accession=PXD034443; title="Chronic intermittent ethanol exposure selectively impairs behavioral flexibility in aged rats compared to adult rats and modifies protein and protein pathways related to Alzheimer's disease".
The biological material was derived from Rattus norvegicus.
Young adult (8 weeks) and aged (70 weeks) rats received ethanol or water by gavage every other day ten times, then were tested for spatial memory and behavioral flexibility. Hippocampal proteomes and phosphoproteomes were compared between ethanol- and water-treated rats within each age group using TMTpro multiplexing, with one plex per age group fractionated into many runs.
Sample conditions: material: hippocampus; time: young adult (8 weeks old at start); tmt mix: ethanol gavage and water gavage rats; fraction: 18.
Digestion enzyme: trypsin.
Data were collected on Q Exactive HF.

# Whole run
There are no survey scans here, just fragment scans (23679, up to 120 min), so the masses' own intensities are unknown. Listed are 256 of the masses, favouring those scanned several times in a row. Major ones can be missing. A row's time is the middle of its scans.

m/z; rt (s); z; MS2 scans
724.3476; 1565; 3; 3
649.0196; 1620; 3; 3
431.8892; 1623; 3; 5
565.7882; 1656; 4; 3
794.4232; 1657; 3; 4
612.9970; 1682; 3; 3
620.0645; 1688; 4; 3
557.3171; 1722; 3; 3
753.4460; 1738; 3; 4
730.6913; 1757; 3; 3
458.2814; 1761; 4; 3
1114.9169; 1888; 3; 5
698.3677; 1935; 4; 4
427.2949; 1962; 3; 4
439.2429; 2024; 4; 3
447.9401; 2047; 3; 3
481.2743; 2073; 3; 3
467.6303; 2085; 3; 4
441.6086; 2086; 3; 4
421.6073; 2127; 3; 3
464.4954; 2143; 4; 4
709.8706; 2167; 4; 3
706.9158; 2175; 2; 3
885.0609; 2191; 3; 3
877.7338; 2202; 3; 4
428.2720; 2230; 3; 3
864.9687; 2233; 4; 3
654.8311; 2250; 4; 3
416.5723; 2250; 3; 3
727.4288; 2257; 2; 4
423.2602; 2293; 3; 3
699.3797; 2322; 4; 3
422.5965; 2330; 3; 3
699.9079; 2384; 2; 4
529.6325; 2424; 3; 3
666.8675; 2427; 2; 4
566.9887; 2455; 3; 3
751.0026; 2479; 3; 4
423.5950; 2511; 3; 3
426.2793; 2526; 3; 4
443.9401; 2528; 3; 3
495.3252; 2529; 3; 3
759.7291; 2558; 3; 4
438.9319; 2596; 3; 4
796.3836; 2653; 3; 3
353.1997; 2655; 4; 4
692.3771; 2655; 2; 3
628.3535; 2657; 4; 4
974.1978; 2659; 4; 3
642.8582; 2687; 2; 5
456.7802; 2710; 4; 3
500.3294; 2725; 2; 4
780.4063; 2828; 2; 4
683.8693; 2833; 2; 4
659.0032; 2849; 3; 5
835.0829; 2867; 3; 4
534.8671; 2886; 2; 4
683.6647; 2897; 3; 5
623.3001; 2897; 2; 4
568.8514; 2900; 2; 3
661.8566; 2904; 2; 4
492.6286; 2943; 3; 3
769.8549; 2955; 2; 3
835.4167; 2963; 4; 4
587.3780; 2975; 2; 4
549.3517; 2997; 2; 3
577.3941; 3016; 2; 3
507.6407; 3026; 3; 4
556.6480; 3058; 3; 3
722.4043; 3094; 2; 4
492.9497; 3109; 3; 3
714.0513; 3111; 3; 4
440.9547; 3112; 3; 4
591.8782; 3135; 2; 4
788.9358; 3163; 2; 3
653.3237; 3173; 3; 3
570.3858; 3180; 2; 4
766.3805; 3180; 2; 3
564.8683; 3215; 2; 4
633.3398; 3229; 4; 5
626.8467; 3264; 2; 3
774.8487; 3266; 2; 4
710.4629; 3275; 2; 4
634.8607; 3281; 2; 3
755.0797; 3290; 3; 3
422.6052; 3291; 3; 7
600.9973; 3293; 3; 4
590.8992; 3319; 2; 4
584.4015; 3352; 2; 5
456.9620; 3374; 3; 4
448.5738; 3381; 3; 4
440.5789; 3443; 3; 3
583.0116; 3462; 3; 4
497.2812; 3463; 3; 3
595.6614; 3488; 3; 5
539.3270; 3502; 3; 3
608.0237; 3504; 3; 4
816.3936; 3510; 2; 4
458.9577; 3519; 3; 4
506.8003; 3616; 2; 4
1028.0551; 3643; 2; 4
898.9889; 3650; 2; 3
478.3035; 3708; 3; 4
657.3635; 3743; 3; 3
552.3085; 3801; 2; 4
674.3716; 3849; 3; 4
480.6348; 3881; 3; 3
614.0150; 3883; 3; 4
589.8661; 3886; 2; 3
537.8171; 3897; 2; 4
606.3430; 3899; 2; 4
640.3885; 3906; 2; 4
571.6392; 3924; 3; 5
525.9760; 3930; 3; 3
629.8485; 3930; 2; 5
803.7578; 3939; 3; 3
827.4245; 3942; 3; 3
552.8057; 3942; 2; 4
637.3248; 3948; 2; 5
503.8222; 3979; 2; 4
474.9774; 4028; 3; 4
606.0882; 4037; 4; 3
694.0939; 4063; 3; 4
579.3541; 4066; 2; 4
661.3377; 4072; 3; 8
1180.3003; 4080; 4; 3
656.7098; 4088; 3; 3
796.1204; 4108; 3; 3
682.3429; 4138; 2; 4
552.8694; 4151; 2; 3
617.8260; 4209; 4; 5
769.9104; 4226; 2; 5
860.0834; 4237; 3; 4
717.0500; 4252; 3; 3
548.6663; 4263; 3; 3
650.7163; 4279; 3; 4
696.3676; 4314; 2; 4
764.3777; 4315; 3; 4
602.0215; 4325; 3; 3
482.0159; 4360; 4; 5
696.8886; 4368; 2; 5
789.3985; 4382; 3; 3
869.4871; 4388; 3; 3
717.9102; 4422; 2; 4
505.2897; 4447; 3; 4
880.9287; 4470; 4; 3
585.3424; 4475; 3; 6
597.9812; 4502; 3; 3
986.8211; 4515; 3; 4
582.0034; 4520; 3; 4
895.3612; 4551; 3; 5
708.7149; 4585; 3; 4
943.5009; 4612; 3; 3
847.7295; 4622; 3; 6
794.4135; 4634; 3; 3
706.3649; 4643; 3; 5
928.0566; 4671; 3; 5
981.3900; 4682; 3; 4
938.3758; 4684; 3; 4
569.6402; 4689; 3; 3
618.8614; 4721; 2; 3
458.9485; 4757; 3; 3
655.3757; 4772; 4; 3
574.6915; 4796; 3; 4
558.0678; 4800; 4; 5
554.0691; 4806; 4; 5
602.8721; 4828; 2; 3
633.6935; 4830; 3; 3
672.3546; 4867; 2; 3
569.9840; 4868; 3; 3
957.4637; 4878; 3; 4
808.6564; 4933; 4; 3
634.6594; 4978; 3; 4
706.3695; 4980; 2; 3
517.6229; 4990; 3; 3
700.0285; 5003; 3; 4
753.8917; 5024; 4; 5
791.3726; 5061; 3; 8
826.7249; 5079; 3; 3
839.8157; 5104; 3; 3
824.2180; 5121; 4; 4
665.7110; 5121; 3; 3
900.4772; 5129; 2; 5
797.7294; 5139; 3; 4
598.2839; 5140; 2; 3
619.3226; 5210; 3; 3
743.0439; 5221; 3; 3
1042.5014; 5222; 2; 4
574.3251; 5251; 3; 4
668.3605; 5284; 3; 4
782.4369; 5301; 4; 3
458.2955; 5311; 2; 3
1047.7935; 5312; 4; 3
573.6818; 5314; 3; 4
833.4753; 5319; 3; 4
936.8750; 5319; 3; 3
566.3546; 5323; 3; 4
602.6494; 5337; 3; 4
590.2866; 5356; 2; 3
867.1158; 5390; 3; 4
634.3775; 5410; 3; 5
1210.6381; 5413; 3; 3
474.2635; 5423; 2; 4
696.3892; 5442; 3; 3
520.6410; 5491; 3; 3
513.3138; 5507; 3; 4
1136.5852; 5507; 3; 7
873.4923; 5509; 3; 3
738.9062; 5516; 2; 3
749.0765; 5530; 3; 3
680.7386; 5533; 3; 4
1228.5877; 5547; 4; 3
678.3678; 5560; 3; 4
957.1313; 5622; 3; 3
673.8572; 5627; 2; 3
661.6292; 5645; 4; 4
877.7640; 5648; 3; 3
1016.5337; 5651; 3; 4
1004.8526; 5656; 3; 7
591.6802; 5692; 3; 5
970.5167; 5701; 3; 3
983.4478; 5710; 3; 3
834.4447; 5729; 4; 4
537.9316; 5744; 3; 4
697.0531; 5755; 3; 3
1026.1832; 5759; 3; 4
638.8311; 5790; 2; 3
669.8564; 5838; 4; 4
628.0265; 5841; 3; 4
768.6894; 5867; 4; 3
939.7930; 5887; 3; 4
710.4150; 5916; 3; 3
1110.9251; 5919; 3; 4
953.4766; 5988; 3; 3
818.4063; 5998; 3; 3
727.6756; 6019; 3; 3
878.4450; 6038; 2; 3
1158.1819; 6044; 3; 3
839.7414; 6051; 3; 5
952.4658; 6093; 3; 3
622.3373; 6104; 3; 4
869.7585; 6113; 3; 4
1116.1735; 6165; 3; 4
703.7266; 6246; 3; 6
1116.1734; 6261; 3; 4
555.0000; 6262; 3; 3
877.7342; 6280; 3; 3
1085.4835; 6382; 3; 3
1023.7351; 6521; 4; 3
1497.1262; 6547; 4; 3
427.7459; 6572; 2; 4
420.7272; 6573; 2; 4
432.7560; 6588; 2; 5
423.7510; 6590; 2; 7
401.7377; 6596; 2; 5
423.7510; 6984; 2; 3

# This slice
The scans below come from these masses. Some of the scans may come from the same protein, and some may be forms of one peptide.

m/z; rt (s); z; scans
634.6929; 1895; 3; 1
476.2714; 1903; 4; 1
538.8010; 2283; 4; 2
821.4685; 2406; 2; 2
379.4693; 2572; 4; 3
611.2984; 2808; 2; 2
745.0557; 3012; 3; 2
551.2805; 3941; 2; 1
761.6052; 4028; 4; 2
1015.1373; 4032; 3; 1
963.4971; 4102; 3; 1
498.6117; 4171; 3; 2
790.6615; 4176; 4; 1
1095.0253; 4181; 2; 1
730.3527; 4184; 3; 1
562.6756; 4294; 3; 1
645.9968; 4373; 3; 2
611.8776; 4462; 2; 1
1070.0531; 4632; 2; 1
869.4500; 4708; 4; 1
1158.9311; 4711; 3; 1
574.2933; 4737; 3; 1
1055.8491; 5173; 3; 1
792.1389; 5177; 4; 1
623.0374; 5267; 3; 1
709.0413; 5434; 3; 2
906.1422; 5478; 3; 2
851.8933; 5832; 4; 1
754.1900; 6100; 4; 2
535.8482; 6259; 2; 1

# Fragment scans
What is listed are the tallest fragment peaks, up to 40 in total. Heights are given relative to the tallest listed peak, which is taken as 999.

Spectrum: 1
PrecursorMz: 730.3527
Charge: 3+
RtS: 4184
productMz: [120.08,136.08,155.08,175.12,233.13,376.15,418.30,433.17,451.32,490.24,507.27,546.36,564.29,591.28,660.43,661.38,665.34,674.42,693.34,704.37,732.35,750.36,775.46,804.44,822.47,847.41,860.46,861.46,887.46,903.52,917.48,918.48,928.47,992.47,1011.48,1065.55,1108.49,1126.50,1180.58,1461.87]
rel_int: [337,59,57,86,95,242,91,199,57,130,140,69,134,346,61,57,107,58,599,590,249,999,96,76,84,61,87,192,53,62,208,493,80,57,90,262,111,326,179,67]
Identified fragments:
  120.08 imm F
  136.08 imm Y
  155.08 int GP
  175.12 y1
  376.15 int PYD
  433.17 int GPYD
  490.24 y4
  507.27 b2
  564.29 b3
  591.28 y5
  665.34 a4
  693.34 b4
  704.37 y6
  732.35 b5-H2O
  750.36 b5
  847.41 b6
  860.46 y8
  917.48 y9
  992.47 b7-H2O
Peptide call: [+304.2071]-SDGEGPYDFGGVLTNSNR
ID confidence: secure, 99%
Source protein: Protein SCAI (Scai, A0A8I6GB80)

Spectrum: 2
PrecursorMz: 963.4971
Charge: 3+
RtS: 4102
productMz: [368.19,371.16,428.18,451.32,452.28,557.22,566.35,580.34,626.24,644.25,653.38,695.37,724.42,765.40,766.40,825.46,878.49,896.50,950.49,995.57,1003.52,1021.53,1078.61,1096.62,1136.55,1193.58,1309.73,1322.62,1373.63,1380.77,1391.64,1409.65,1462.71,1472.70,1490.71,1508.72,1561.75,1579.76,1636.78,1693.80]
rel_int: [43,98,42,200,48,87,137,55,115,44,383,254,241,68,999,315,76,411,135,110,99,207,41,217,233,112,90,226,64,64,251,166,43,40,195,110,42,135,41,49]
Identified fragments:
  371.16 int DAPS
  428.18 int PSADG
  451.32 y1
  452.28 b1
  557.22 int PSADGE
  566.35 y2
  580.34 b2
  653.38 y3
  695.37 b3
  724.42 y4
  766.40 b4
  825.46 y5
  878.49 y6-H2O
  896.50 y6
  950.49 b6
  995.57 y7
  1003.52 b7-H2O
  1021.53 b7
  1078.61 y8-H2O
  1096.62 y8
  1136.55 b8
  1193.58 b9
  1309.73 y11
  1322.62 b10
  1380.77 y12
  1391.64 b11-H2O
  1409.65 b11
  1490.71 b12-H2O
  1508.72 b12
  1561.75 b13-H2O
  1579.76 b13
  1636.78 b14
  1693.80 b15
Peptide call: [+304.2071]-FQDAPSADGESVAGGVTVATASDK[+304.2071]
ID confidence: secure, 99%
Source protein: Calpastatin (Cast, P27321)

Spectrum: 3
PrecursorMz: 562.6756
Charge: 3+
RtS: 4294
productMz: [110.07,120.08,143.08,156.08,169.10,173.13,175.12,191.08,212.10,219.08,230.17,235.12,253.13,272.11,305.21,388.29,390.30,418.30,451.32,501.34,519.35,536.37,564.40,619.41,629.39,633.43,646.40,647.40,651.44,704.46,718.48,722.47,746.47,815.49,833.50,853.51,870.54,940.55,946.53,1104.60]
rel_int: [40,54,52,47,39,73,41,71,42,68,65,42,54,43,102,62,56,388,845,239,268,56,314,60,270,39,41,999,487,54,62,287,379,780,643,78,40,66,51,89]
Identified fragments:
  191.08 int SM-CO
  219.08 int SM
  305.21 intact tag
  390.30 a1
  418.30 b1
  451.32 y1
  501.34 b2-H2O
  519.35 b2
  564.40 y2
  619.41 a3
  629.39 b3-H2O
  633.43 y3-H2O
  647.40 b3
  651.44 y3
  704.46 y4-H2O
  718.48 a4
  722.47 y4
  746.47 b4
  815.49 b5-H2O
  833.50 b5
  853.51 y5
  940.55 y6
  946.53 b6-H2O
  1104.60 b8-H2O
Peptide call: [+304.2071]-ITQVSMASLK[+304.2071]
ID confidence: secure, 99%
Source protein: Exocyst complex component 2 (Exoc2, O54921)

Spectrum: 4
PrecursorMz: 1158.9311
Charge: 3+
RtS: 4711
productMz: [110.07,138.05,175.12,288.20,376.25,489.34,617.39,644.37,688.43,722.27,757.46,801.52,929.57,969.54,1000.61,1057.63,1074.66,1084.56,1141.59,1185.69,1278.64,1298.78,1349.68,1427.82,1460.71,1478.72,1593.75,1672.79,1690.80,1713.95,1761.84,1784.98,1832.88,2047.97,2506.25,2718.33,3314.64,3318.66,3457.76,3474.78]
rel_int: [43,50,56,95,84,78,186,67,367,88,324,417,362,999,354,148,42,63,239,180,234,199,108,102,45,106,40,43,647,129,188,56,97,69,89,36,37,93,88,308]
Identified fragments:
  110.07 imm H
  175.12 y1
  288.20 y2
  376.25 b1
  489.34 b2
  617.39 b3
  644.37 y6
  688.43 b4
  757.46 y7
  801.52 b5
  929.57 b6
  969.54 y9
  1000.61 b7
  1057.63 b8
  1084.56 y10
  1141.59 y11
  1185.69 b9
  1278.64 y12
  1298.78 b10
  1349.68 y13
  1427.82 b11
  1460.71 y14-H2O
  1478.72 y14
  1593.75 y15
  1672.79 y16-H2O
  1690.80 y16
  1713.95 b14
  1761.84 y17
  1784.98 b15
  1832.88 y18
  2047.97 y20
  2506.25 b22
  2718.33 b24
  3474.78 prec
Peptide call: [+304.2071]-ALQALQAGQLESQAAPDEAHGDPDLGAVELR
ID confidence: secure, 99%
Source protein: Serine/threonine-protein kinase N1 (Pkn1, Q63433)

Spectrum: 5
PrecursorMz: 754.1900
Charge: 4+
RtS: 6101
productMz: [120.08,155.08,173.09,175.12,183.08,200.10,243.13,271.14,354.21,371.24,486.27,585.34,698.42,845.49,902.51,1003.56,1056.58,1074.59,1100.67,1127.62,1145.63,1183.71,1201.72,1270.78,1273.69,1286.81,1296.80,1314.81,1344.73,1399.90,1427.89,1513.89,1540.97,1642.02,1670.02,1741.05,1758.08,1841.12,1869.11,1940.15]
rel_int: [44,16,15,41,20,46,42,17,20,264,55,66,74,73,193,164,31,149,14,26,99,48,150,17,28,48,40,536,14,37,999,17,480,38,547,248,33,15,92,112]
Identified fragments:
  120.08 imm F
  155.08 int TA-H2O
  173.09 int TA
  175.12 y1
  200.10 int AQ
  243.13 int LE
  271.14 int AQA
  354.21 y3-NH3
  371.24 y3
  486.27 y4
  585.34 y5
  698.42 y6
  845.49 y7
  902.51 y8
  1003.56 y9
  1056.58 y10-H2O
  1074.59 y10
  1100.67 b8
  1127.62 y11-H2O
  1145.63 y11
  1183.71 b9-H2O
  1201.72 b9
  1273.69 y12
  1286.81 a10
  1296.80 b10-H2O
  1314.81 b10
  1344.73 y13
  1399.90 a11
  1427.89 b11
  1540.97 b12
  1642.02 a13
  1670.02 b13
  1741.05 b14
  1841.12 a15
  1869.11 b15
  1940.15 b16
Peptide call: [+304.2071]-GLLRPSTATLLLEAQAATGFLVDPVR
ID confidence: secure, 99%
Source protein: a variant or close relative of Plectin (Plec, P30427)

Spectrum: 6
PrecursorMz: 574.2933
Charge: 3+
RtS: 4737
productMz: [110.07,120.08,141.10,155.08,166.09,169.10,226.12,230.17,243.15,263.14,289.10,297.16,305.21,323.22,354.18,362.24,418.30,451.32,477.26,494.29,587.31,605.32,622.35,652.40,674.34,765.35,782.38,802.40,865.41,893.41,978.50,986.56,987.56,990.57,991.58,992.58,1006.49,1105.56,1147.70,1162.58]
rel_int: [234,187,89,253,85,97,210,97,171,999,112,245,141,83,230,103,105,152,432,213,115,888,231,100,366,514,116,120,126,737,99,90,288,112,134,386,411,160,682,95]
Identified fragments:
  120.08 imm F
  141.10 int PA-CO
  155.08 int GP
  166.09 y1
  169.10 int PA
  226.12 int QP
  263.14 y2
  289.10 int QC[+57.0215]
  297.16 int PAQ
  305.21 intact tag
  354.18 int GPAQ
  362.24 b1
  477.26 b2
  587.31 b3-H2O
  605.32 b3
  765.35 b4
  865.41 a5
  893.41 b5
  978.50 a6
  1006.49 b6
  1105.56 b7
  1162.58 b8
Peptide call: [+304.2071]-GDQC[+57.0215]QLVGPAQPF
ID confidence: secure, 99%
Source protein: Plectin (Plec, P30427)

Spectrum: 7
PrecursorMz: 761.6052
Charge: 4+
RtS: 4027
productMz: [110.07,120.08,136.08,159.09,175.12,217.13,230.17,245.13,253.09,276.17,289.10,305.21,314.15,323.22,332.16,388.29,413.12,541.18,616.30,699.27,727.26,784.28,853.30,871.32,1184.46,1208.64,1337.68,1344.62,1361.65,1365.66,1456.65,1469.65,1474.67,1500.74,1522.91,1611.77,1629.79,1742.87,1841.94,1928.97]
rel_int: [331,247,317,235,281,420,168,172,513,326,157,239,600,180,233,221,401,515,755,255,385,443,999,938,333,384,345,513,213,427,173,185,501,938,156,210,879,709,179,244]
Identified fragments:
  110.07 imm H
  120.08 imm F
  136.08 imm Y
  159.09 imm W
  175.12 y1
  217.13 int PF-CO
  245.13 int PF
  253.09 b2
  276.17 y2
  289.10 int C[+57.0215]Q
  305.21 intact tag
  314.15 int SPF-H2O
  332.16 int SPF
  413.12 b3
  541.18 b4
  616.30 y5
  699.27 a5
  727.26 b5
  784.28 b6
  853.30 b7-H2O
  871.32 b7
  1184.46 b10-H2O
  1208.64 y7
  1337.68 y8
  1500.74 y9
  1611.77 y10-H2O
  1629.79 y10
  1742.87 y11
  1841.94 y12
  1928.97 y13
Peptide call: DHC[+57.0215]QWGSPFSVIEYEC[+57.0215]K[+304.2071]PNETR
ID confidence: secure, 98%
Source protein: CB1 cannabinoid receptor-interacting protein 1 (Cnrip1, Q5M7A7)

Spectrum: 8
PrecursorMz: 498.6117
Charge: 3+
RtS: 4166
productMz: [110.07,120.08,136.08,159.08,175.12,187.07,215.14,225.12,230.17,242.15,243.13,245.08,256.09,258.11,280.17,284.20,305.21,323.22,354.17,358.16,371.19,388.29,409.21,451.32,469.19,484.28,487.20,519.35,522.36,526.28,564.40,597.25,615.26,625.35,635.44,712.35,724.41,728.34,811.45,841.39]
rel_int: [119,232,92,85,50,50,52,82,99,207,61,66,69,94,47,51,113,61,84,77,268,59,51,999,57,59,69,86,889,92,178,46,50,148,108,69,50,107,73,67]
Identified fragments:
  215.14 int EL-CO
  225.12 b2-NH3
  242.15 b2
  243.13 int EL
  245.08 int ED
  258.11 int QE
  305.21 intact tag
  354.17 b3-NH3
  358.16 int LED
  371.19 b3
  451.32 y1
  484.28 b4
  487.20 int ELED
  522.36 y2
  635.44 y3
  728.34 b6
Peptide call: IQELEDMLAK[+304.2071]
ID confidence: secure, 99%
Source protein: Lamin-B1 (Lmnb1, G3V7U4)

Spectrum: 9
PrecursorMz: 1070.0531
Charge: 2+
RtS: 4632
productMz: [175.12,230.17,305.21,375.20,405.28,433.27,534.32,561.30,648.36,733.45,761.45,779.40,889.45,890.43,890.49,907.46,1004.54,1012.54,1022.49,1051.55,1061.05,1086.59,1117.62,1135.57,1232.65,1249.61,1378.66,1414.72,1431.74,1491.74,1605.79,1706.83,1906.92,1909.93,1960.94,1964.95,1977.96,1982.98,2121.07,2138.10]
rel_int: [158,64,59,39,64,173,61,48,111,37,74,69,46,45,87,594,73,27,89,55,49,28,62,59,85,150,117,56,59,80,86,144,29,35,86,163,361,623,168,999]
Identified fragments:
  175.12 y1
  305.21 intact tag
  375.20 y3
  405.28 a1
  433.27 b1
  534.32 b2
  561.30 y5
  648.36 b3
  733.45 a4
  761.45 b4
  779.40 y7
  889.45 y8-H2O
  890.43 y8-NH3
  890.49 b5
  907.46 y8
  1004.54 b6
  1022.49 y9
  1061.05 prec-H2O++
  1117.62 b7
  1135.57 y10
  1232.65 b8
  1249.61 y11
  1378.66 y12
  1414.72 b10-NH3
  1431.74 b10
  1491.74 y13
  1605.79 y14
  1706.83 y15
Peptide call: [+304.2071]-QTNLENLDQAFSVAER
ID confidence: secure, 99%
Source protein: Plectin (Plec, P30427)

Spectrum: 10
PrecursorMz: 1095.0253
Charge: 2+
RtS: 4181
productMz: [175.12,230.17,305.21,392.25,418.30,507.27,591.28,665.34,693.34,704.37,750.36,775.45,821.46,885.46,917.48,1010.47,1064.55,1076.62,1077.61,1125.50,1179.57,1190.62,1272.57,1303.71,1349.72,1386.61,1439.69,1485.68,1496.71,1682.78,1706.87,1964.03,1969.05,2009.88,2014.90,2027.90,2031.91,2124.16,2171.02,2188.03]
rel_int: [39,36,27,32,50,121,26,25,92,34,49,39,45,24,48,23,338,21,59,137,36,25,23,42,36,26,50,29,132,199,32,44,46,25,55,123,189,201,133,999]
Same neutral mass as scan 1, at another charge and at about the same time. Shared peaks include that scan's b2, b4, b5, y1, y5, y6 and y9.
Identified fragments:
  175.12 y1
  305.21 intact tag
  392.25 b1
  507.27 b2
  591.28 y5
  665.34 a4
  693.34 b4
  704.37 y6
  750.36 b5
  917.48 y9
  1010.47 b7
  1064.55 y10
  1125.50 b8
  1179.57 y11
  1272.57 b9
  1386.61 b11
  1439.69 y13
  1485.68 b12
  1496.71 y14
  1682.78 y16
Peptide call: [+304.2071]-SDGEGPYDFGGVLTNSNR
ID confidence: secure, 99%
Source protein: Protein SCAI (Scai, A0A8I6GB80)

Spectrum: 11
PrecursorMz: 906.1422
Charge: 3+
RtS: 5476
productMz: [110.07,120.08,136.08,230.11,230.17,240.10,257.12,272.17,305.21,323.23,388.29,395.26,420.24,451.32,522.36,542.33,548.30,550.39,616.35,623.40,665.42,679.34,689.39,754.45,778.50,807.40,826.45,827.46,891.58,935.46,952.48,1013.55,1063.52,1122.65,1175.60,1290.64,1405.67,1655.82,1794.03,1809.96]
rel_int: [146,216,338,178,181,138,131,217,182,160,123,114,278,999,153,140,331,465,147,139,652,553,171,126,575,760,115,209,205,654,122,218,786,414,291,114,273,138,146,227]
Identified fragments:
  136.08 imm Y
  257.12 int QQ
  305.21 intact tag
  420.24 b1
  451.32 y1
  548.30 b2
  550.39 y2
  665.42 y3
  679.34 b3
  778.50 y4
  807.40 b4
  827.46 y11++
  891.58 y5
  935.46 b5
  1063.52 b6
  1290.64 b8
  1405.67 b9
Peptide call: [+304.2071]-DQMQQQLNDYEQLLDVK[+304.2071]
ID confidence: secure, 99%
Source protein: Lamin-B1 (Lmnb1, G3V7U4)

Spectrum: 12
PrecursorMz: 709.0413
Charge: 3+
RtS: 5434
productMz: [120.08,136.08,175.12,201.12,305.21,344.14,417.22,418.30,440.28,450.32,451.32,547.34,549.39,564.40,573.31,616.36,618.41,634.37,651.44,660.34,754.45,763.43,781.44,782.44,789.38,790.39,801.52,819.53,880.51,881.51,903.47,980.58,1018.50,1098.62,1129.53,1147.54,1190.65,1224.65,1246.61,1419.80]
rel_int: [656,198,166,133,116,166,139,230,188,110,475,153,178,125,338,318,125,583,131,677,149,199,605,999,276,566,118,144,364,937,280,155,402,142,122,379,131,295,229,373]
Identified fragments:
  120.08 imm F
  175.12 y1
  305.21 intact tag
  344.14 int VED
  417.22 y3
  418.30 b1
  547.34 b2
  573.31 y5
  616.36 b3-H2O
  634.37 b3
  660.34 y6
  763.43 b4-H2O
  781.44 b4
  789.38 y7
  880.51 b5
Peptide call: [+304.2071]-IESFVVEDIESGVQNR
ID confidence: secure, 99%
Source protein: RNA helicase (Rig1, A0A8I6GKW7)

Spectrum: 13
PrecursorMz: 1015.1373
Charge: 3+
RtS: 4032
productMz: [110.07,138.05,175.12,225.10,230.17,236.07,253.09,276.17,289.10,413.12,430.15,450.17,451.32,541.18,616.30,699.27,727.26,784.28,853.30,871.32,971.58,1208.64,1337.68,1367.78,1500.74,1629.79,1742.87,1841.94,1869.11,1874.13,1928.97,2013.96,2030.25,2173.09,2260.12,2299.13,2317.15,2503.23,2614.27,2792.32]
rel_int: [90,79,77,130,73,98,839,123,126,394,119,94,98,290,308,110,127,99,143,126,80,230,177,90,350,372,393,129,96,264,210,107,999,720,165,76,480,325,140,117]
The same neutral mass as scan 7, at another charge and at about the same time. Shared peaks include that scan's y5, y7, y8, y9, y10, y11, y12 and y13.
Identified fragments:
  110.07 imm H
  175.12 y1
  225.10 a2
  253.09 b2
  276.17 y2
  289.10 int C[+57.0215]Q
  413.12 b3
  541.18 b4
  616.30 y5
  699.27 a5
  727.26 b5
  784.28 b6
  853.30 b7-H2O
  871.32 b7
  1208.64 y7
  1337.68 y8
  1500.74 y9
  1629.79 y10
  1742.87 y11
  1841.94 y12
  1928.97 y13
  2173.09 y15
  2260.12 y16
  2299.13 y17-H2O
  2317.15 y17
  2503.23 y18
  2614.27 y19-NH3
Peptide call: DHC[+57.0215]QWGSPFSVIEYEC[+57.0215]K[+304.2071]PNETR
ID confidence: secure, 99%
Source protein: CB1 cannabinoid receptor-interacting protein 1 (Cnrip1, Q5M7A7)

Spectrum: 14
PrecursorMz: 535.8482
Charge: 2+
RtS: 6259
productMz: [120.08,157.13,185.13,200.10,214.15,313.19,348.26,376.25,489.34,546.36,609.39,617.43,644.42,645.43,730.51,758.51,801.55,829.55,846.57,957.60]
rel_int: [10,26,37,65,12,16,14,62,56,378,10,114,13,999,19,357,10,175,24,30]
Identified fragments:
  157.13 a2
  185.13 b2
  200.10 int AQ
  313.19 b3
  645.43 y3
  758.51 y4
  957.60 y6
Peptide call: LAQIPPK[+304.2071]
ID confidence: probable, 90%
Source protein: Protein PALS1 (Pals1, B4F7E7)

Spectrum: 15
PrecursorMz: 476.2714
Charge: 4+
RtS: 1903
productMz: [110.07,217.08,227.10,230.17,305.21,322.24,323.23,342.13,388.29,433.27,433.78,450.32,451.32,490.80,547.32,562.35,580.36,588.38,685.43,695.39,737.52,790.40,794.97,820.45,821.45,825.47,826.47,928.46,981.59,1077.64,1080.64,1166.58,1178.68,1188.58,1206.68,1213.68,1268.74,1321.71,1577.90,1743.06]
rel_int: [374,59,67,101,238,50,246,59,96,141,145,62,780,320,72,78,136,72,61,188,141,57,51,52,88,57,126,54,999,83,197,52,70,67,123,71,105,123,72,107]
Identified fragments:
  227.10 int PE
  305.21 intact tag
  342.13 int EDP
  433.78 b2++
  451.32 y1
  562.35 y2-H2O
  580.36 y2
  695.39 y3
  737.52 b1
  981.59 b3
Peptide call: [+304.2071]-K[+304.2071]EDPEDEK[+304.2071]
ID confidence: secure, 99%
Source protein: Calpastatin (Cast, P27321)

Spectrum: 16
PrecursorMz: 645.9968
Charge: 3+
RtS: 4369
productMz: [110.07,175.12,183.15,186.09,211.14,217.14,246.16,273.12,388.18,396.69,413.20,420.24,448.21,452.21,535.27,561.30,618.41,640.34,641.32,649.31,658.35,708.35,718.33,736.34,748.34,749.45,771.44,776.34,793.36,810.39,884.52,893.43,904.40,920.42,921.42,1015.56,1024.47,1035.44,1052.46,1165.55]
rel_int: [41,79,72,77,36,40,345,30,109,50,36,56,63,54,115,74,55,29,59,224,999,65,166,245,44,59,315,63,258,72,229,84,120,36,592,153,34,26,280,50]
Identified fragments:
  175.12 y1
  183.15 int LP-CO
  186.09 int GQ
  211.14 int LP
  246.16 y2
  273.12 int SGQ
  413.20 int PLSD
  420.24 b1
  448.21 y4
  535.27 b2
  561.30 y5
  640.34 y6-H2O
  641.32 y6-NH3
  649.31 b3
  658.35 y6
  708.35 a4
  718.33 b4-H2O
  736.34 b4
  771.44 y7
  776.34 b5-NH3
  793.36 b5
  884.52 y8
  893.43 a6
  904.40 b6-NH3
  921.42 b6
  1015.56 y9
  1024.47 a7
  1035.44 b7-NH3
  1052.46 b7
  1165.55 b8
Peptide call: [+304.2071]-DDNSGQMLLPLSDAR
ID confidence: secure, 99%
Source protein: Plectin (Plec, P30427)

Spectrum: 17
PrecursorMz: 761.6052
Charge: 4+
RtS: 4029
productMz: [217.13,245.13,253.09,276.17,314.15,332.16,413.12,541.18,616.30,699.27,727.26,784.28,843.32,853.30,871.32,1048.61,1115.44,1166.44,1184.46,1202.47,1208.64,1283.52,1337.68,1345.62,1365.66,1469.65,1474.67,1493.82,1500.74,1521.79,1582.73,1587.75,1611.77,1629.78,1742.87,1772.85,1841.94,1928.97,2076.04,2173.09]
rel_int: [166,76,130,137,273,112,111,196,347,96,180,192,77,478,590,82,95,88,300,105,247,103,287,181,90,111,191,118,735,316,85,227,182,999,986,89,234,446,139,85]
Same precursor as scan 7 and at about the same time. Recurring here: that scan's y5, y7, y8, y9, y10, y11, y12 and y13.
Identified fragments:
  217.13 int PF-CO
  245.13 int PF
  253.09 b2
  276.17 y2
  314.15 int SPF-H2O
  332.16 int SPF
  413.12 b3
  541.18 b4
  616.30 y5
  699.27 a5
  727.26 b5
  784.28 b6
  843.32 a7
  853.30 b7-H2O
  871.32 b7
  1048.61 y6
  1115.44 b9
  1184.46 b10-H2O
  1202.47 b10
  1208.64 y7
  1283.52 b11-H2O
  1337.68 y8
  1500.74 y9
  1611.77 y10-H2O
  1629.78 y10
  1742.87 y11
  1841.94 y12
  1928.97 y13
  2076.04 y14
  2173.09 y15
Peptide call: DHC[+57.0215]QWGSPFSVIEYEC[+57.0215]K[+304.2071]PNETR
ID confidence: probable, 90%
Could also be: HDC[+57.0215]QWGSPFSVIEYEC[+57.0215]K[+304.2071]PNETR - outside chance, 5%
Source protein: CB1 cannabinoid receptor-interacting protein 1 (Cnrip1, Q5M7A7)

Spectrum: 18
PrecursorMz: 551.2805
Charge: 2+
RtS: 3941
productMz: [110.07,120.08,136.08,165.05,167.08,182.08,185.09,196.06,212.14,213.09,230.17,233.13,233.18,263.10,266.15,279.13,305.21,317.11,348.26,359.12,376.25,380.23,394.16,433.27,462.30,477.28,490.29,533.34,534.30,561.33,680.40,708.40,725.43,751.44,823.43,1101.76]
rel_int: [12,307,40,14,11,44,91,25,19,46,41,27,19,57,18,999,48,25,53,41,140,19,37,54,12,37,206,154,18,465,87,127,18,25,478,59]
Identified fragments:
  120.08 imm F
  136.08 imm Y
  182.08 y1
  185.09 int DP-CO
  213.09 int DP
  263.10 int FD
  279.13 y2
  305.21 intact tag
  348.26 a1
  376.25 b1
  394.16 y3
  433.27 b2
  462.30 a3
  490.29 b3
  533.34 a4
  561.33 b4
  680.40 a5
  708.40 b5
  823.43 b6
Peptide call: [+304.2071]-AGGAFDPY
ID confidence: secure, 99%
Source protein: Synaptogyrin 1 (Syngr1, A0A0U1RRP1)

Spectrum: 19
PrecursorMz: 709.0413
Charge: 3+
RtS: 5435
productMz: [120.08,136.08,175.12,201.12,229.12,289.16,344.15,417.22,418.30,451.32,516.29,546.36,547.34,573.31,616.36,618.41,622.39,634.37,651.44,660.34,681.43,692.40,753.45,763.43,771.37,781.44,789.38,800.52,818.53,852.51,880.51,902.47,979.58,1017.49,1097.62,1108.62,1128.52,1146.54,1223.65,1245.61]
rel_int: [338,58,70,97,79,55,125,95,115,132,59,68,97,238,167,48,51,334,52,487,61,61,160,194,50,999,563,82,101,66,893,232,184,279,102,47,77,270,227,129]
Same precursor as scan 12 and at about the same time. The peaks in common include scan 12's b3, b4, b5, y1, y3, y5, y6 and y7.
Identified fragments:
  120.08 imm F
  175.12 y1
  201.12 int VE-CO
  229.12 int VE
  289.16 y2
  344.15 int VED
  417.22 y3
  418.30 b1
  516.29 y4
  547.34 b2
  573.31 y5
  616.36 b3-H2O
  634.37 b3
  660.34 y6
  753.45 a4
  763.43 b4-H2O
  771.37 y7-H2O
  781.44 b4
  789.38 y7
  852.51 a5
  880.51 b5
  902.47 y8
  979.58 b6
  1017.49 y9
  1108.62 b7
  1128.52 y10-H2O
  1146.54 y10
  1223.65 b8
  1245.61 y11
Peptide call: [+304.2071]-IESFVVEDIESGVQNR
ID confidence: secure, 99%
Source protein: RNA helicase (Rig1, A0A8I6GKW7)

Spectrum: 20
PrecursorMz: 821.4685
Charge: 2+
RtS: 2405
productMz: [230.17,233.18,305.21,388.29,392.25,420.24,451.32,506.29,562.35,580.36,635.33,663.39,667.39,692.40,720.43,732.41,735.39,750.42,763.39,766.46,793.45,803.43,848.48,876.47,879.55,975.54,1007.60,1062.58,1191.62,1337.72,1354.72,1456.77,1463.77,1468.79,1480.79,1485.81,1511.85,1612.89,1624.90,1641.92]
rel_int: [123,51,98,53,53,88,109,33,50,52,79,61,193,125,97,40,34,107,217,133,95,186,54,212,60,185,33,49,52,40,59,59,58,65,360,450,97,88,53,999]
Identified fragments:
  305.21 intact tag
  392.25 b1
  451.32 y1
  506.29 b2
  562.35 y2-H2O
  580.36 y2
  635.33 b3
  667.39 y3
  735.39 a4
  763.39 b4
  766.46 y4
  848.48 a5
  876.47 b5
  879.55 y5
  975.54 b6
  1007.60 y6
  1062.58 b7
  1191.62 b8
  1641.92 prec
Peptide call: [+304.2071]-SNEQIVSEK[+304.2071]
ID confidence: secure, 99%
Source protein: Calpastatin (Cast, P27321)

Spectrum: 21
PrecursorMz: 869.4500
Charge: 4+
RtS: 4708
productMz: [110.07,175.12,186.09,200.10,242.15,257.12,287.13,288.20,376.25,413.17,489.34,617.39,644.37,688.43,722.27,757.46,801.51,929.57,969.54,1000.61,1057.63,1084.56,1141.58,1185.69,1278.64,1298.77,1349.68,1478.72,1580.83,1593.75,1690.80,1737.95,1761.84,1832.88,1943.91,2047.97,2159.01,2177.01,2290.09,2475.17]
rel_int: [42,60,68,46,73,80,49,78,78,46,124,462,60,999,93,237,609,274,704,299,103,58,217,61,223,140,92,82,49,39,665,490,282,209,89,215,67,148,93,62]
The same neutral mass as scan 4, in a different charge state and at about the same time. The peaks in common include scan 4's y12, y13, y14, y15, y16, y17, y18 and y20.
Identified fragments:
  110.07 imm H
  175.12 y1
  186.09 int GQ
  200.10 int QA
  242.15 int LQ
  257.12 int QAG
  287.13 int SQA
  288.20 y2
  376.25 b1
  413.17 int APDE
  489.34 b2
  617.39 b3
  644.37 y6
  688.43 b4
  757.46 y7
  801.51 b5
  929.57 b6
  969.54 y9
  1000.61 b7
  1057.63 b8
  1084.56 y10
  1141.58 y11
  1185.69 b9
  1278.64 y12
  1298.77 b10
  1349.68 y13
  1478.72 y14
  1593.75 y15
  1690.80 y16
  1761.84 y17
  1832.88 y18
  1943.91 y19-NH3
  2047.97 y20
  2159.01 y21-H2O
  2177.01 y21
  2290.09 y22
  2475.17 y24
Peptide call: [+304.2071]-ALQALQAGQLESQAAPDEAHGDPDLGAVELR
ID confidence: secure, 99%
Source protein: Serine/threonine-protein kinase N1 (Pkn1, Q63433)

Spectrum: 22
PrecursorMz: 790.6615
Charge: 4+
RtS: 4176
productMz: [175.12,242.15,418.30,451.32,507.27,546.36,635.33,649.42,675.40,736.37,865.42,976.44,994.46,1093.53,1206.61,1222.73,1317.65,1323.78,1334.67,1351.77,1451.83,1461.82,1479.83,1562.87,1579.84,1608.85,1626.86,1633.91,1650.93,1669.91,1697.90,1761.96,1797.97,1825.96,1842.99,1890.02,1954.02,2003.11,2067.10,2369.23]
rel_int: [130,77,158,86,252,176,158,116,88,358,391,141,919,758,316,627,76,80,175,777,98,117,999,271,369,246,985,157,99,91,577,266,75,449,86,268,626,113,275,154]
Identified fragments:
  175.12 y1
  242.15 int QL
  418.30 b1
  507.27 y4
  546.36 b2
  635.33 y5
  675.40 b3
  736.37 y6
  865.42 y7
  976.44 y8-H2O
  994.46 y8
  1093.53 y9
  1206.61 y10
  1222.73 b5
  1317.65 y11-NH3
  1323.78 a6
  1334.67 y11
  1351.77 b6
  1451.83 a7
  1461.82 b7-H2O
  1479.83 b7
  1562.87 b8-CH4SO
  1608.85 b8-H2O
  1626.86 b8
  1633.91 b9-CH4SO
  1669.91 a9
  1697.90 b9
  1761.96 b10-CH4SO
  1797.97 a10
  1825.96 b10
  1890.02 b11-CH4SO
  1954.02 b11
  2003.11 b12-CH4SO
  2067.10 b12
Peptide call: [+304.2071]-LQEDK[+304.2071]EQM[+15.9949]AQQLVEETQGFQR
ID confidence: secure, 99%
Source protein: a variant or close relative of Plectin (Plec, P30427)

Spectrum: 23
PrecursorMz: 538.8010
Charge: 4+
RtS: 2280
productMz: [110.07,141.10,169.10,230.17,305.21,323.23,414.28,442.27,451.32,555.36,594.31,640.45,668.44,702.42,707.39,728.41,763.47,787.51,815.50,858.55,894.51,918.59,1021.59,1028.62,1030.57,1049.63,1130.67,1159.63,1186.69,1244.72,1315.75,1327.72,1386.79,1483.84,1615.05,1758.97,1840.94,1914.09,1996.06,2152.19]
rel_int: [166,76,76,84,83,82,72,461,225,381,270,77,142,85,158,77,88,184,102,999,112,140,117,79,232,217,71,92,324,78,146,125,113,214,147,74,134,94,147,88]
Identified fragments: nothing assigned
Peptide call: none found

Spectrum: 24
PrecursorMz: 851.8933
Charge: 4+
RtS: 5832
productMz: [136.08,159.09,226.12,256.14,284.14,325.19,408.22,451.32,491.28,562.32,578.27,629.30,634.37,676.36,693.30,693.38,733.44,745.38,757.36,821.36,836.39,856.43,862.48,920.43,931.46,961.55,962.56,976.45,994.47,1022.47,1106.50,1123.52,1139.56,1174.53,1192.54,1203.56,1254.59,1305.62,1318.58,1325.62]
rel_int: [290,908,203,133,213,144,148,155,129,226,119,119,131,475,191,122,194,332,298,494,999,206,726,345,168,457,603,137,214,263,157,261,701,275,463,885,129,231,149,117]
Identified fragments:
  136.08 imm Y
  159.09 imm W
  256.14 int PW-CO
  284.14 int PW
  491.28 b2
  562.32 b3
  578.27 y4
  629.30 y5-CH4SO
  676.36 b4
  693.30 y5
  757.36 y6-CH4SO
  821.36 y6
  836.39 b5
  856.43 y7-CH4SO
  920.43 y7
  1022.47 b6
  1106.50 y8
  1123.52 b7
  1139.56 y9-CH4SO
  1192.54 b8-H2O
  1203.56 y9
  1254.59 y10-CH4SO
  1305.62 b9-H2O
  1318.58 y10
  1325.62 y11-CH4SO
Peptide call: [+304.2071]-DAANC[+57.0215]WTSLLESEYAADPWVQDQM[+15.9949]QR
ID confidence: secure, 99%
Source protein: NudC domain-containing protein 2 (Nudcd2, Q5M823)

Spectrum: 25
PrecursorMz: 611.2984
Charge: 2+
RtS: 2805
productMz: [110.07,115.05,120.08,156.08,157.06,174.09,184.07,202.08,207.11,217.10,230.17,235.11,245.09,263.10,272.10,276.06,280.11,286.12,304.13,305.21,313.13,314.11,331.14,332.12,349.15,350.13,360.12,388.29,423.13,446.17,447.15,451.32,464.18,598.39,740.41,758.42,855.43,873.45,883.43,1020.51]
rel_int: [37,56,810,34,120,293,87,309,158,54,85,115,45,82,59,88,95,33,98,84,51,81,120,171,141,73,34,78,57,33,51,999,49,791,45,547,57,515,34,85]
Identified fragments:
  120.08 imm F
  174.09 a2
  184.07 b2-H2O
  202.08 b2
  207.11 int SF-CO
  217.10 int SF-H2O
  235.11 int SF
  263.10 int FD
  276.06 int DC[+57.0215]
  305.21 intact tag
  331.14 b3-H2O
  332.12 b3-NH3
  349.15 b3
  350.13 int SFD
  423.13 int FDC[+57.0215]
  446.17 b4-H2O
  447.15 b4-NH3
  451.32 y1
  464.18 b4
  598.39 y2
  740.41 y3-H2O
  758.42 y3
  855.43 y4-H2O
  873.45 y4
  1020.51 y5
Peptide call: NSFDC[+57.0215]FK[+304.2071]
ID confidence: secure, 99%
Source protein: Electrogenic aspartate/glutamate antiporter SLC25A12, mitochondrial (Slc25a12, F1LX07) (or a close relative)

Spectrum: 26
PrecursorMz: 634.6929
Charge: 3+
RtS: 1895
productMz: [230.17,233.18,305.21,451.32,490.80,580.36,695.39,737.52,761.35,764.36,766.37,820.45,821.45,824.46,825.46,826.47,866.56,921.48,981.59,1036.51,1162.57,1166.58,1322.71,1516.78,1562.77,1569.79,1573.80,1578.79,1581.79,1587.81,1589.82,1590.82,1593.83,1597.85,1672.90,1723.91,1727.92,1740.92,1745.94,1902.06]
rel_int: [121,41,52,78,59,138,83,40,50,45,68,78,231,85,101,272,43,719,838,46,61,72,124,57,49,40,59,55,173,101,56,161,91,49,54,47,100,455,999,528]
Same neutral mass as scan 15, at another charge and at about the same time. The peaks in common include scan 15's b1, b3, y1, y2 and y3.
Identified fragments:
  305.21 intact tag
  451.32 y1
  580.36 y2
  695.39 y3
  737.52 b1
  866.56 b2
  921.48 y5
  981.59 b3
  1036.51 y6
  1322.71 b6
  1902.06 prec
Peptide call: [+304.2071]-K[+304.2071]EDPEDEK[+304.2071]
ID confidence: secure, 99%
Source protein: Calpastatin (Cast, P27321)

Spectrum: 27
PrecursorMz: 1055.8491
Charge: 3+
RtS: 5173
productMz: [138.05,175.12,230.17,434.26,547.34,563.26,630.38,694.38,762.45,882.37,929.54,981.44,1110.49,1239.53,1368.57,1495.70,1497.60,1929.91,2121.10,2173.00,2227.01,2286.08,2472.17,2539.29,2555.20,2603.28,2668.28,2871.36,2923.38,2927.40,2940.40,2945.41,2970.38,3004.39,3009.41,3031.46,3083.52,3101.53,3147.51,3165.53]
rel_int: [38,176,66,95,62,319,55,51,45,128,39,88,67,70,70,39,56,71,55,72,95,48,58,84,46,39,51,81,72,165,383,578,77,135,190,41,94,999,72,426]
Identified fragments:
  175.12 y1
  434.26 b1
  547.34 b2
  563.26 y4
  630.38 b3-CH4SO
  694.38 b3
  882.37 y7
  929.54 b5-CH4SO
  981.44 y8
  1110.49 y9
  1239.53 y10
  1368.57 y11
  1929.91 y13
  2121.10 b12-CH4SO
  2173.00 y15
  2286.08 y16
  2472.17 y17
  2539.29 b16-CH4SO
  2555.20 y18-CH4SO
  2603.28 b16
  2668.28 y19-CH4SO
  3165.53 prec
Peptide call: [+304.2071]-ELM[+15.9949]WLNEK[+304.2071]EEEEVGFDWSDR
ID confidence: secure, 99%
Source protein: Plectin (Plec, P30427)

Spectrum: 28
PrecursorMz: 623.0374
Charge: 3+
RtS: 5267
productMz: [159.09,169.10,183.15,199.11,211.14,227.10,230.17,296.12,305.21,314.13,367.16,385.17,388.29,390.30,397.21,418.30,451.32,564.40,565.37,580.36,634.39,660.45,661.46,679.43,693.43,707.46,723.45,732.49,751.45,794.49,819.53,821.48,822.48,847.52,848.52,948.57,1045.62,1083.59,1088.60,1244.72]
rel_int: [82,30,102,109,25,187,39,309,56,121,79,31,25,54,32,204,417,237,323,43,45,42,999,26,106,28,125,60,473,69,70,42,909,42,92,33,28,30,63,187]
Identified fragments: nothing assigned
Peptide call: no reliable match

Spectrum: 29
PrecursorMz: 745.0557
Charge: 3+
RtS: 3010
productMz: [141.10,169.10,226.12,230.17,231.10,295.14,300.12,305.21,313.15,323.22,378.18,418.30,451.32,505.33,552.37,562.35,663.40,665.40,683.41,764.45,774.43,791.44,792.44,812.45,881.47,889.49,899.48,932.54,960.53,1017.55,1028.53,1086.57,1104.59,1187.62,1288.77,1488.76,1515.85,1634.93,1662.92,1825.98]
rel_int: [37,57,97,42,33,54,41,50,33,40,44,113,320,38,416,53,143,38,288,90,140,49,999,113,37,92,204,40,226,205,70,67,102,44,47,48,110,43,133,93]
Identified fragments:
  141.10 int PA-CO
  169.10 int PA
  226.12 int PAG
  231.10 int TE
  305.21 intact tag
  313.15 int PAGS
  418.30 b1
  451.32 y1
  505.33 b2
  552.37 y2
  562.35 b3
  663.40 b4
  665.40 y3-H2O
  683.41 y3
  764.45 a5
  774.43 b5-H2O
  792.44 b5
  812.45 y4
  881.47 y5-H2O
  889.49 b6
  899.48 y5
  932.54 a7
  960.53 b7
  1017.55 b8
  1028.53 y6
  1086.57 b9-H2O
  1104.59 b9
  1187.62 b10-H2O
Peptide call: [+304.2071]-ISGTEPAGSTESEMTK[+304.2071]
ID confidence: secure, 99%
Source protein: Anillin, actin binding protein (Anln, A0A8I6AE50)

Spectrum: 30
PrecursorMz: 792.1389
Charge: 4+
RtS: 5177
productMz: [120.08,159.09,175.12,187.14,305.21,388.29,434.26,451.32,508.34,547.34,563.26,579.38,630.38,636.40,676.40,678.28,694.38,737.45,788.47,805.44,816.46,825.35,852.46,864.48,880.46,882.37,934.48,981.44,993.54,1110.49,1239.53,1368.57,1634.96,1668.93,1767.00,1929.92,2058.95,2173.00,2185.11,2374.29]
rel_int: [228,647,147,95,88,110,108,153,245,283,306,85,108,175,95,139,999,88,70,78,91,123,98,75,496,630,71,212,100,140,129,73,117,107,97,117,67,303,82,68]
Same neutral mass as scan 27, in a different charge state and at about the same time. Recurring here: scan 27's y4, y7, y8, y9, y10, y11, y13 and y15.
Identified fragments:
  120.08 imm F
  159.09 imm W
  175.12 y1
  305.21 intact tag
  434.26 b1
  547.34 b2
  563.26 y4
  630.38 b3-CH4SO
  676.40 int NEK[+304.2071]
  678.28 y5
  694.38 b3
  805.44 int NEK[+304.2071]E
  816.46 b4-CH4SO
  825.35 y6
  852.46 a4
  880.46 b4
  882.37 y7
  981.44 y8
  993.54 b5
  1110.49 y9
  1239.53 y10
  1368.57 y11
  1668.93 b8
  1929.92 y13
  2058.95 y14
  2173.00 y15
  2185.11 b12
Peptide call: [+304.2071]-ELM[+15.9949]WLNEK[+304.2071]EEEEVGFDWSDR
ID confidence: secure, 99%
Source protein: Plectin (Plec, P30427)

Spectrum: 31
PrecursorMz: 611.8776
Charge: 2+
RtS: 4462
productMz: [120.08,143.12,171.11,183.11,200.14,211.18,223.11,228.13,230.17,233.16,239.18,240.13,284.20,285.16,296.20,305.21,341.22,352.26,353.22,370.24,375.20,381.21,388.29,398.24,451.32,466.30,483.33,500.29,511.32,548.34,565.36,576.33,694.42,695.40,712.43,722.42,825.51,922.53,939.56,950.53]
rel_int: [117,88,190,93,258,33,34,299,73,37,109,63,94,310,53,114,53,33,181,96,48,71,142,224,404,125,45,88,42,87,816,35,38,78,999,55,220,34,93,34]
Identified fragments:
  120.08 imm F
  143.12 a2
  171.11 b2
  200.14 int LN-CO
  228.13 int LN
  284.20 b3
  285.16 int GLN
  305.21 intact tag
  341.22 int LNL
  370.24 a4
  375.20 int NLF
  381.21 b4-NH3
  398.24 b4
  451.32 y1
  483.33 a5
  511.32 b5
  548.34 y2-NH3
  565.36 y2
  694.42 y3-H2O
  695.40 y3-NH3
  712.43 y3
  825.51 y4
  922.53 y5-NH3
  939.56 y5
Peptide call: IGLNLFNK[+304.2071]
ID confidence: secure, 99%
Source protein: IQ motif and SEC7 domain-containing protein 1 (Iqsec1, A0A0G2JUG7)

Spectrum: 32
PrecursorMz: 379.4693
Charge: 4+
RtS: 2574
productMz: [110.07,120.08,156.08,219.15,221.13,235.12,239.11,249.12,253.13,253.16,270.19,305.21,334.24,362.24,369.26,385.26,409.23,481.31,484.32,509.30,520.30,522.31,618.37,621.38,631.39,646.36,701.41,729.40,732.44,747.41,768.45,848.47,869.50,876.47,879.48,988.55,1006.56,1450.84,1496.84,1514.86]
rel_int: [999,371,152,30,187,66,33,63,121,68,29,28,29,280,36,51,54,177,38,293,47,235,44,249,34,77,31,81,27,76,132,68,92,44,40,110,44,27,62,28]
Identified fragments:
  110.07 imm H
  120.08 imm F
  156.08 y1
  221.13 int TF-CO
  235.12 y2-H2O
  239.11 int HT
  249.12 int TF
  253.13 y2
  270.19 int LR
  305.21 intact tag
  334.24 a1
  362.24 b1
  369.26 int VLR
  409.23 y3
  481.31 a2
  509.30 b2
  522.31 y4
  618.37 a3
  621.38 y5
  646.36 b3
  729.40 b4-H2O
  747.41 b4
  768.45 y6
  869.50 y7
  876.47 b5-H2O
  988.55 y8-H2O
  1006.56 y8
  1514.86 prec
Peptide call: [+304.2071]-GFHTFVLRPH
ID confidence: secure, 99%
Source protein: AMP deaminase 2 (Ampd2, Q02356)

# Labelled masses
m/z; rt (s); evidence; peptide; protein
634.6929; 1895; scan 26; [+304.2071]-K[+304.2071]EDPEDEK[+304.2071]; Cast
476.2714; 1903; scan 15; [+304.2071]-K[+304.2071]EDPEDEK[+304.2071]; Cast
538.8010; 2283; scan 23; no label; -
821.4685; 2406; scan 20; [+304.2071]-SNEQIVSEK[+304.2071]; Cast
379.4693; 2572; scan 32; [+304.2071]-GFHTFVLRPH; Ampd2
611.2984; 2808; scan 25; NSFDC[+57.0215]FK[+304.2071]; Slc25a12 (or a close relative)
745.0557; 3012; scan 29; [+304.2071]-ISGTEPAGSTESEMTK[+304.2071]; Anln
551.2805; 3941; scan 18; [+304.2071]-AGGAFDPY; Syngr1
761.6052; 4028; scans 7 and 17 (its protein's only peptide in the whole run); DHC[+57.0215]QWGSPFSVIEYEC[+57.0215]K[+304.2071]PNETR; Cnrip1 (rests on one peptide)
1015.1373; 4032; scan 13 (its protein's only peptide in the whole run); DHC[+57.0215]QWGSPFSVIEYEC[+57.0215]K[+304.2071]PNETR; Cnrip1 (rests on one peptide)
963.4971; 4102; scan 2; [+304.2071]-FQDAPSADGESVAGGVTVATASDK[+304.2071]; Cast
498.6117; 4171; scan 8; IQELEDMLAK[+304.2071]; Lmnb1
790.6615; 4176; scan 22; [+304.2071]-LQEDK[+304.2071]EQM[+15.9949]AQQLVEETQGFQR; a variant or close relative of Plec
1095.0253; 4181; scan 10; [+304.2071]-SDGEGPYDFGGVLTNSNR; Scai
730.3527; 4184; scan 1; [+304.2071]-SDGEGPYDFGGVLTNSNR; Scai
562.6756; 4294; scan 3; [+304.2071]-ITQVSMASLK[+304.2071]; Exoc2
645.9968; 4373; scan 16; [+304.2071]-DDNSGQMLLPLSDAR; Plec
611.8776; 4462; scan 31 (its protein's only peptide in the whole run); IGLNLFNK[+304.2071]; Iqsec1 (rests on one peptide)
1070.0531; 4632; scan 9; [+304.2071]-QTNLENLDQAFSVAER; Plec
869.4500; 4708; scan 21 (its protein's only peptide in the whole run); [+304.2071]-ALQALQAGQLESQAAPDEAHGDPDLGAVELR; Pkn1 (rests on one peptide)
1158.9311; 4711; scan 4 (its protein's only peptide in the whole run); [+304.2071]-ALQALQAGQLESQAAPDEAHGDPDLGAVELR; Pkn1 (rests on one peptide)
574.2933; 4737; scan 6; [+304.2071]-GDQC[+57.0215]QLVGPAQPF; Plec
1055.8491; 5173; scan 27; [+304.2071]-ELM[+15.9949]WLNEK[+304.2071]EEEEVGFDWSDR; Plec
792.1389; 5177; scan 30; [+304.2071]-ELM[+15.9949]WLNEK[+304.2071]EEEEVGFDWSDR; Plec
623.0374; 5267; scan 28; no label; -
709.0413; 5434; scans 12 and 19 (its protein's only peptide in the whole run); [+304.2071]-IESFVVEDIESGVQNR; Rig1 (rests on one peptide)
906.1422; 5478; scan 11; [+304.2071]-DQMQQQLNDYEQLLDVK[+304.2071]; Lmnb1
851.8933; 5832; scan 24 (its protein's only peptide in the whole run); [+304.2071]-DAANC[+57.0215]WTSLLESEYAADPWVQDQM[+15.9949]QR; Nudcd2 (rests on one peptide)
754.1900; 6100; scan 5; [+304.2071]-GLLRPSTATLLLEAQAATGFLVDPVR; a variant or close relative of Plec
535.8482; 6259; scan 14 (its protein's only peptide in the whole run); LAQIPPK[+304.2071]; Pals1 (rests on one peptide)

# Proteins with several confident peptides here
- Scans 2, 15, 20 and 26: 3 peptides of Calpastatin (Cast, P27321). These scans cover residues 122-130, 138-161 and 450-457 of its 713 residues.
- Scans 5, 6, 9, 16, 22, 27 and 30: 6 peptides of Plectin (Plec, P30427) or of its close relatives.
- Scans 8 and 11: 2 peptides of Lamin-B1 (Lmnb1, G3V7U4). These scans cover residues 321-330 and 351-367 of its 587 residues.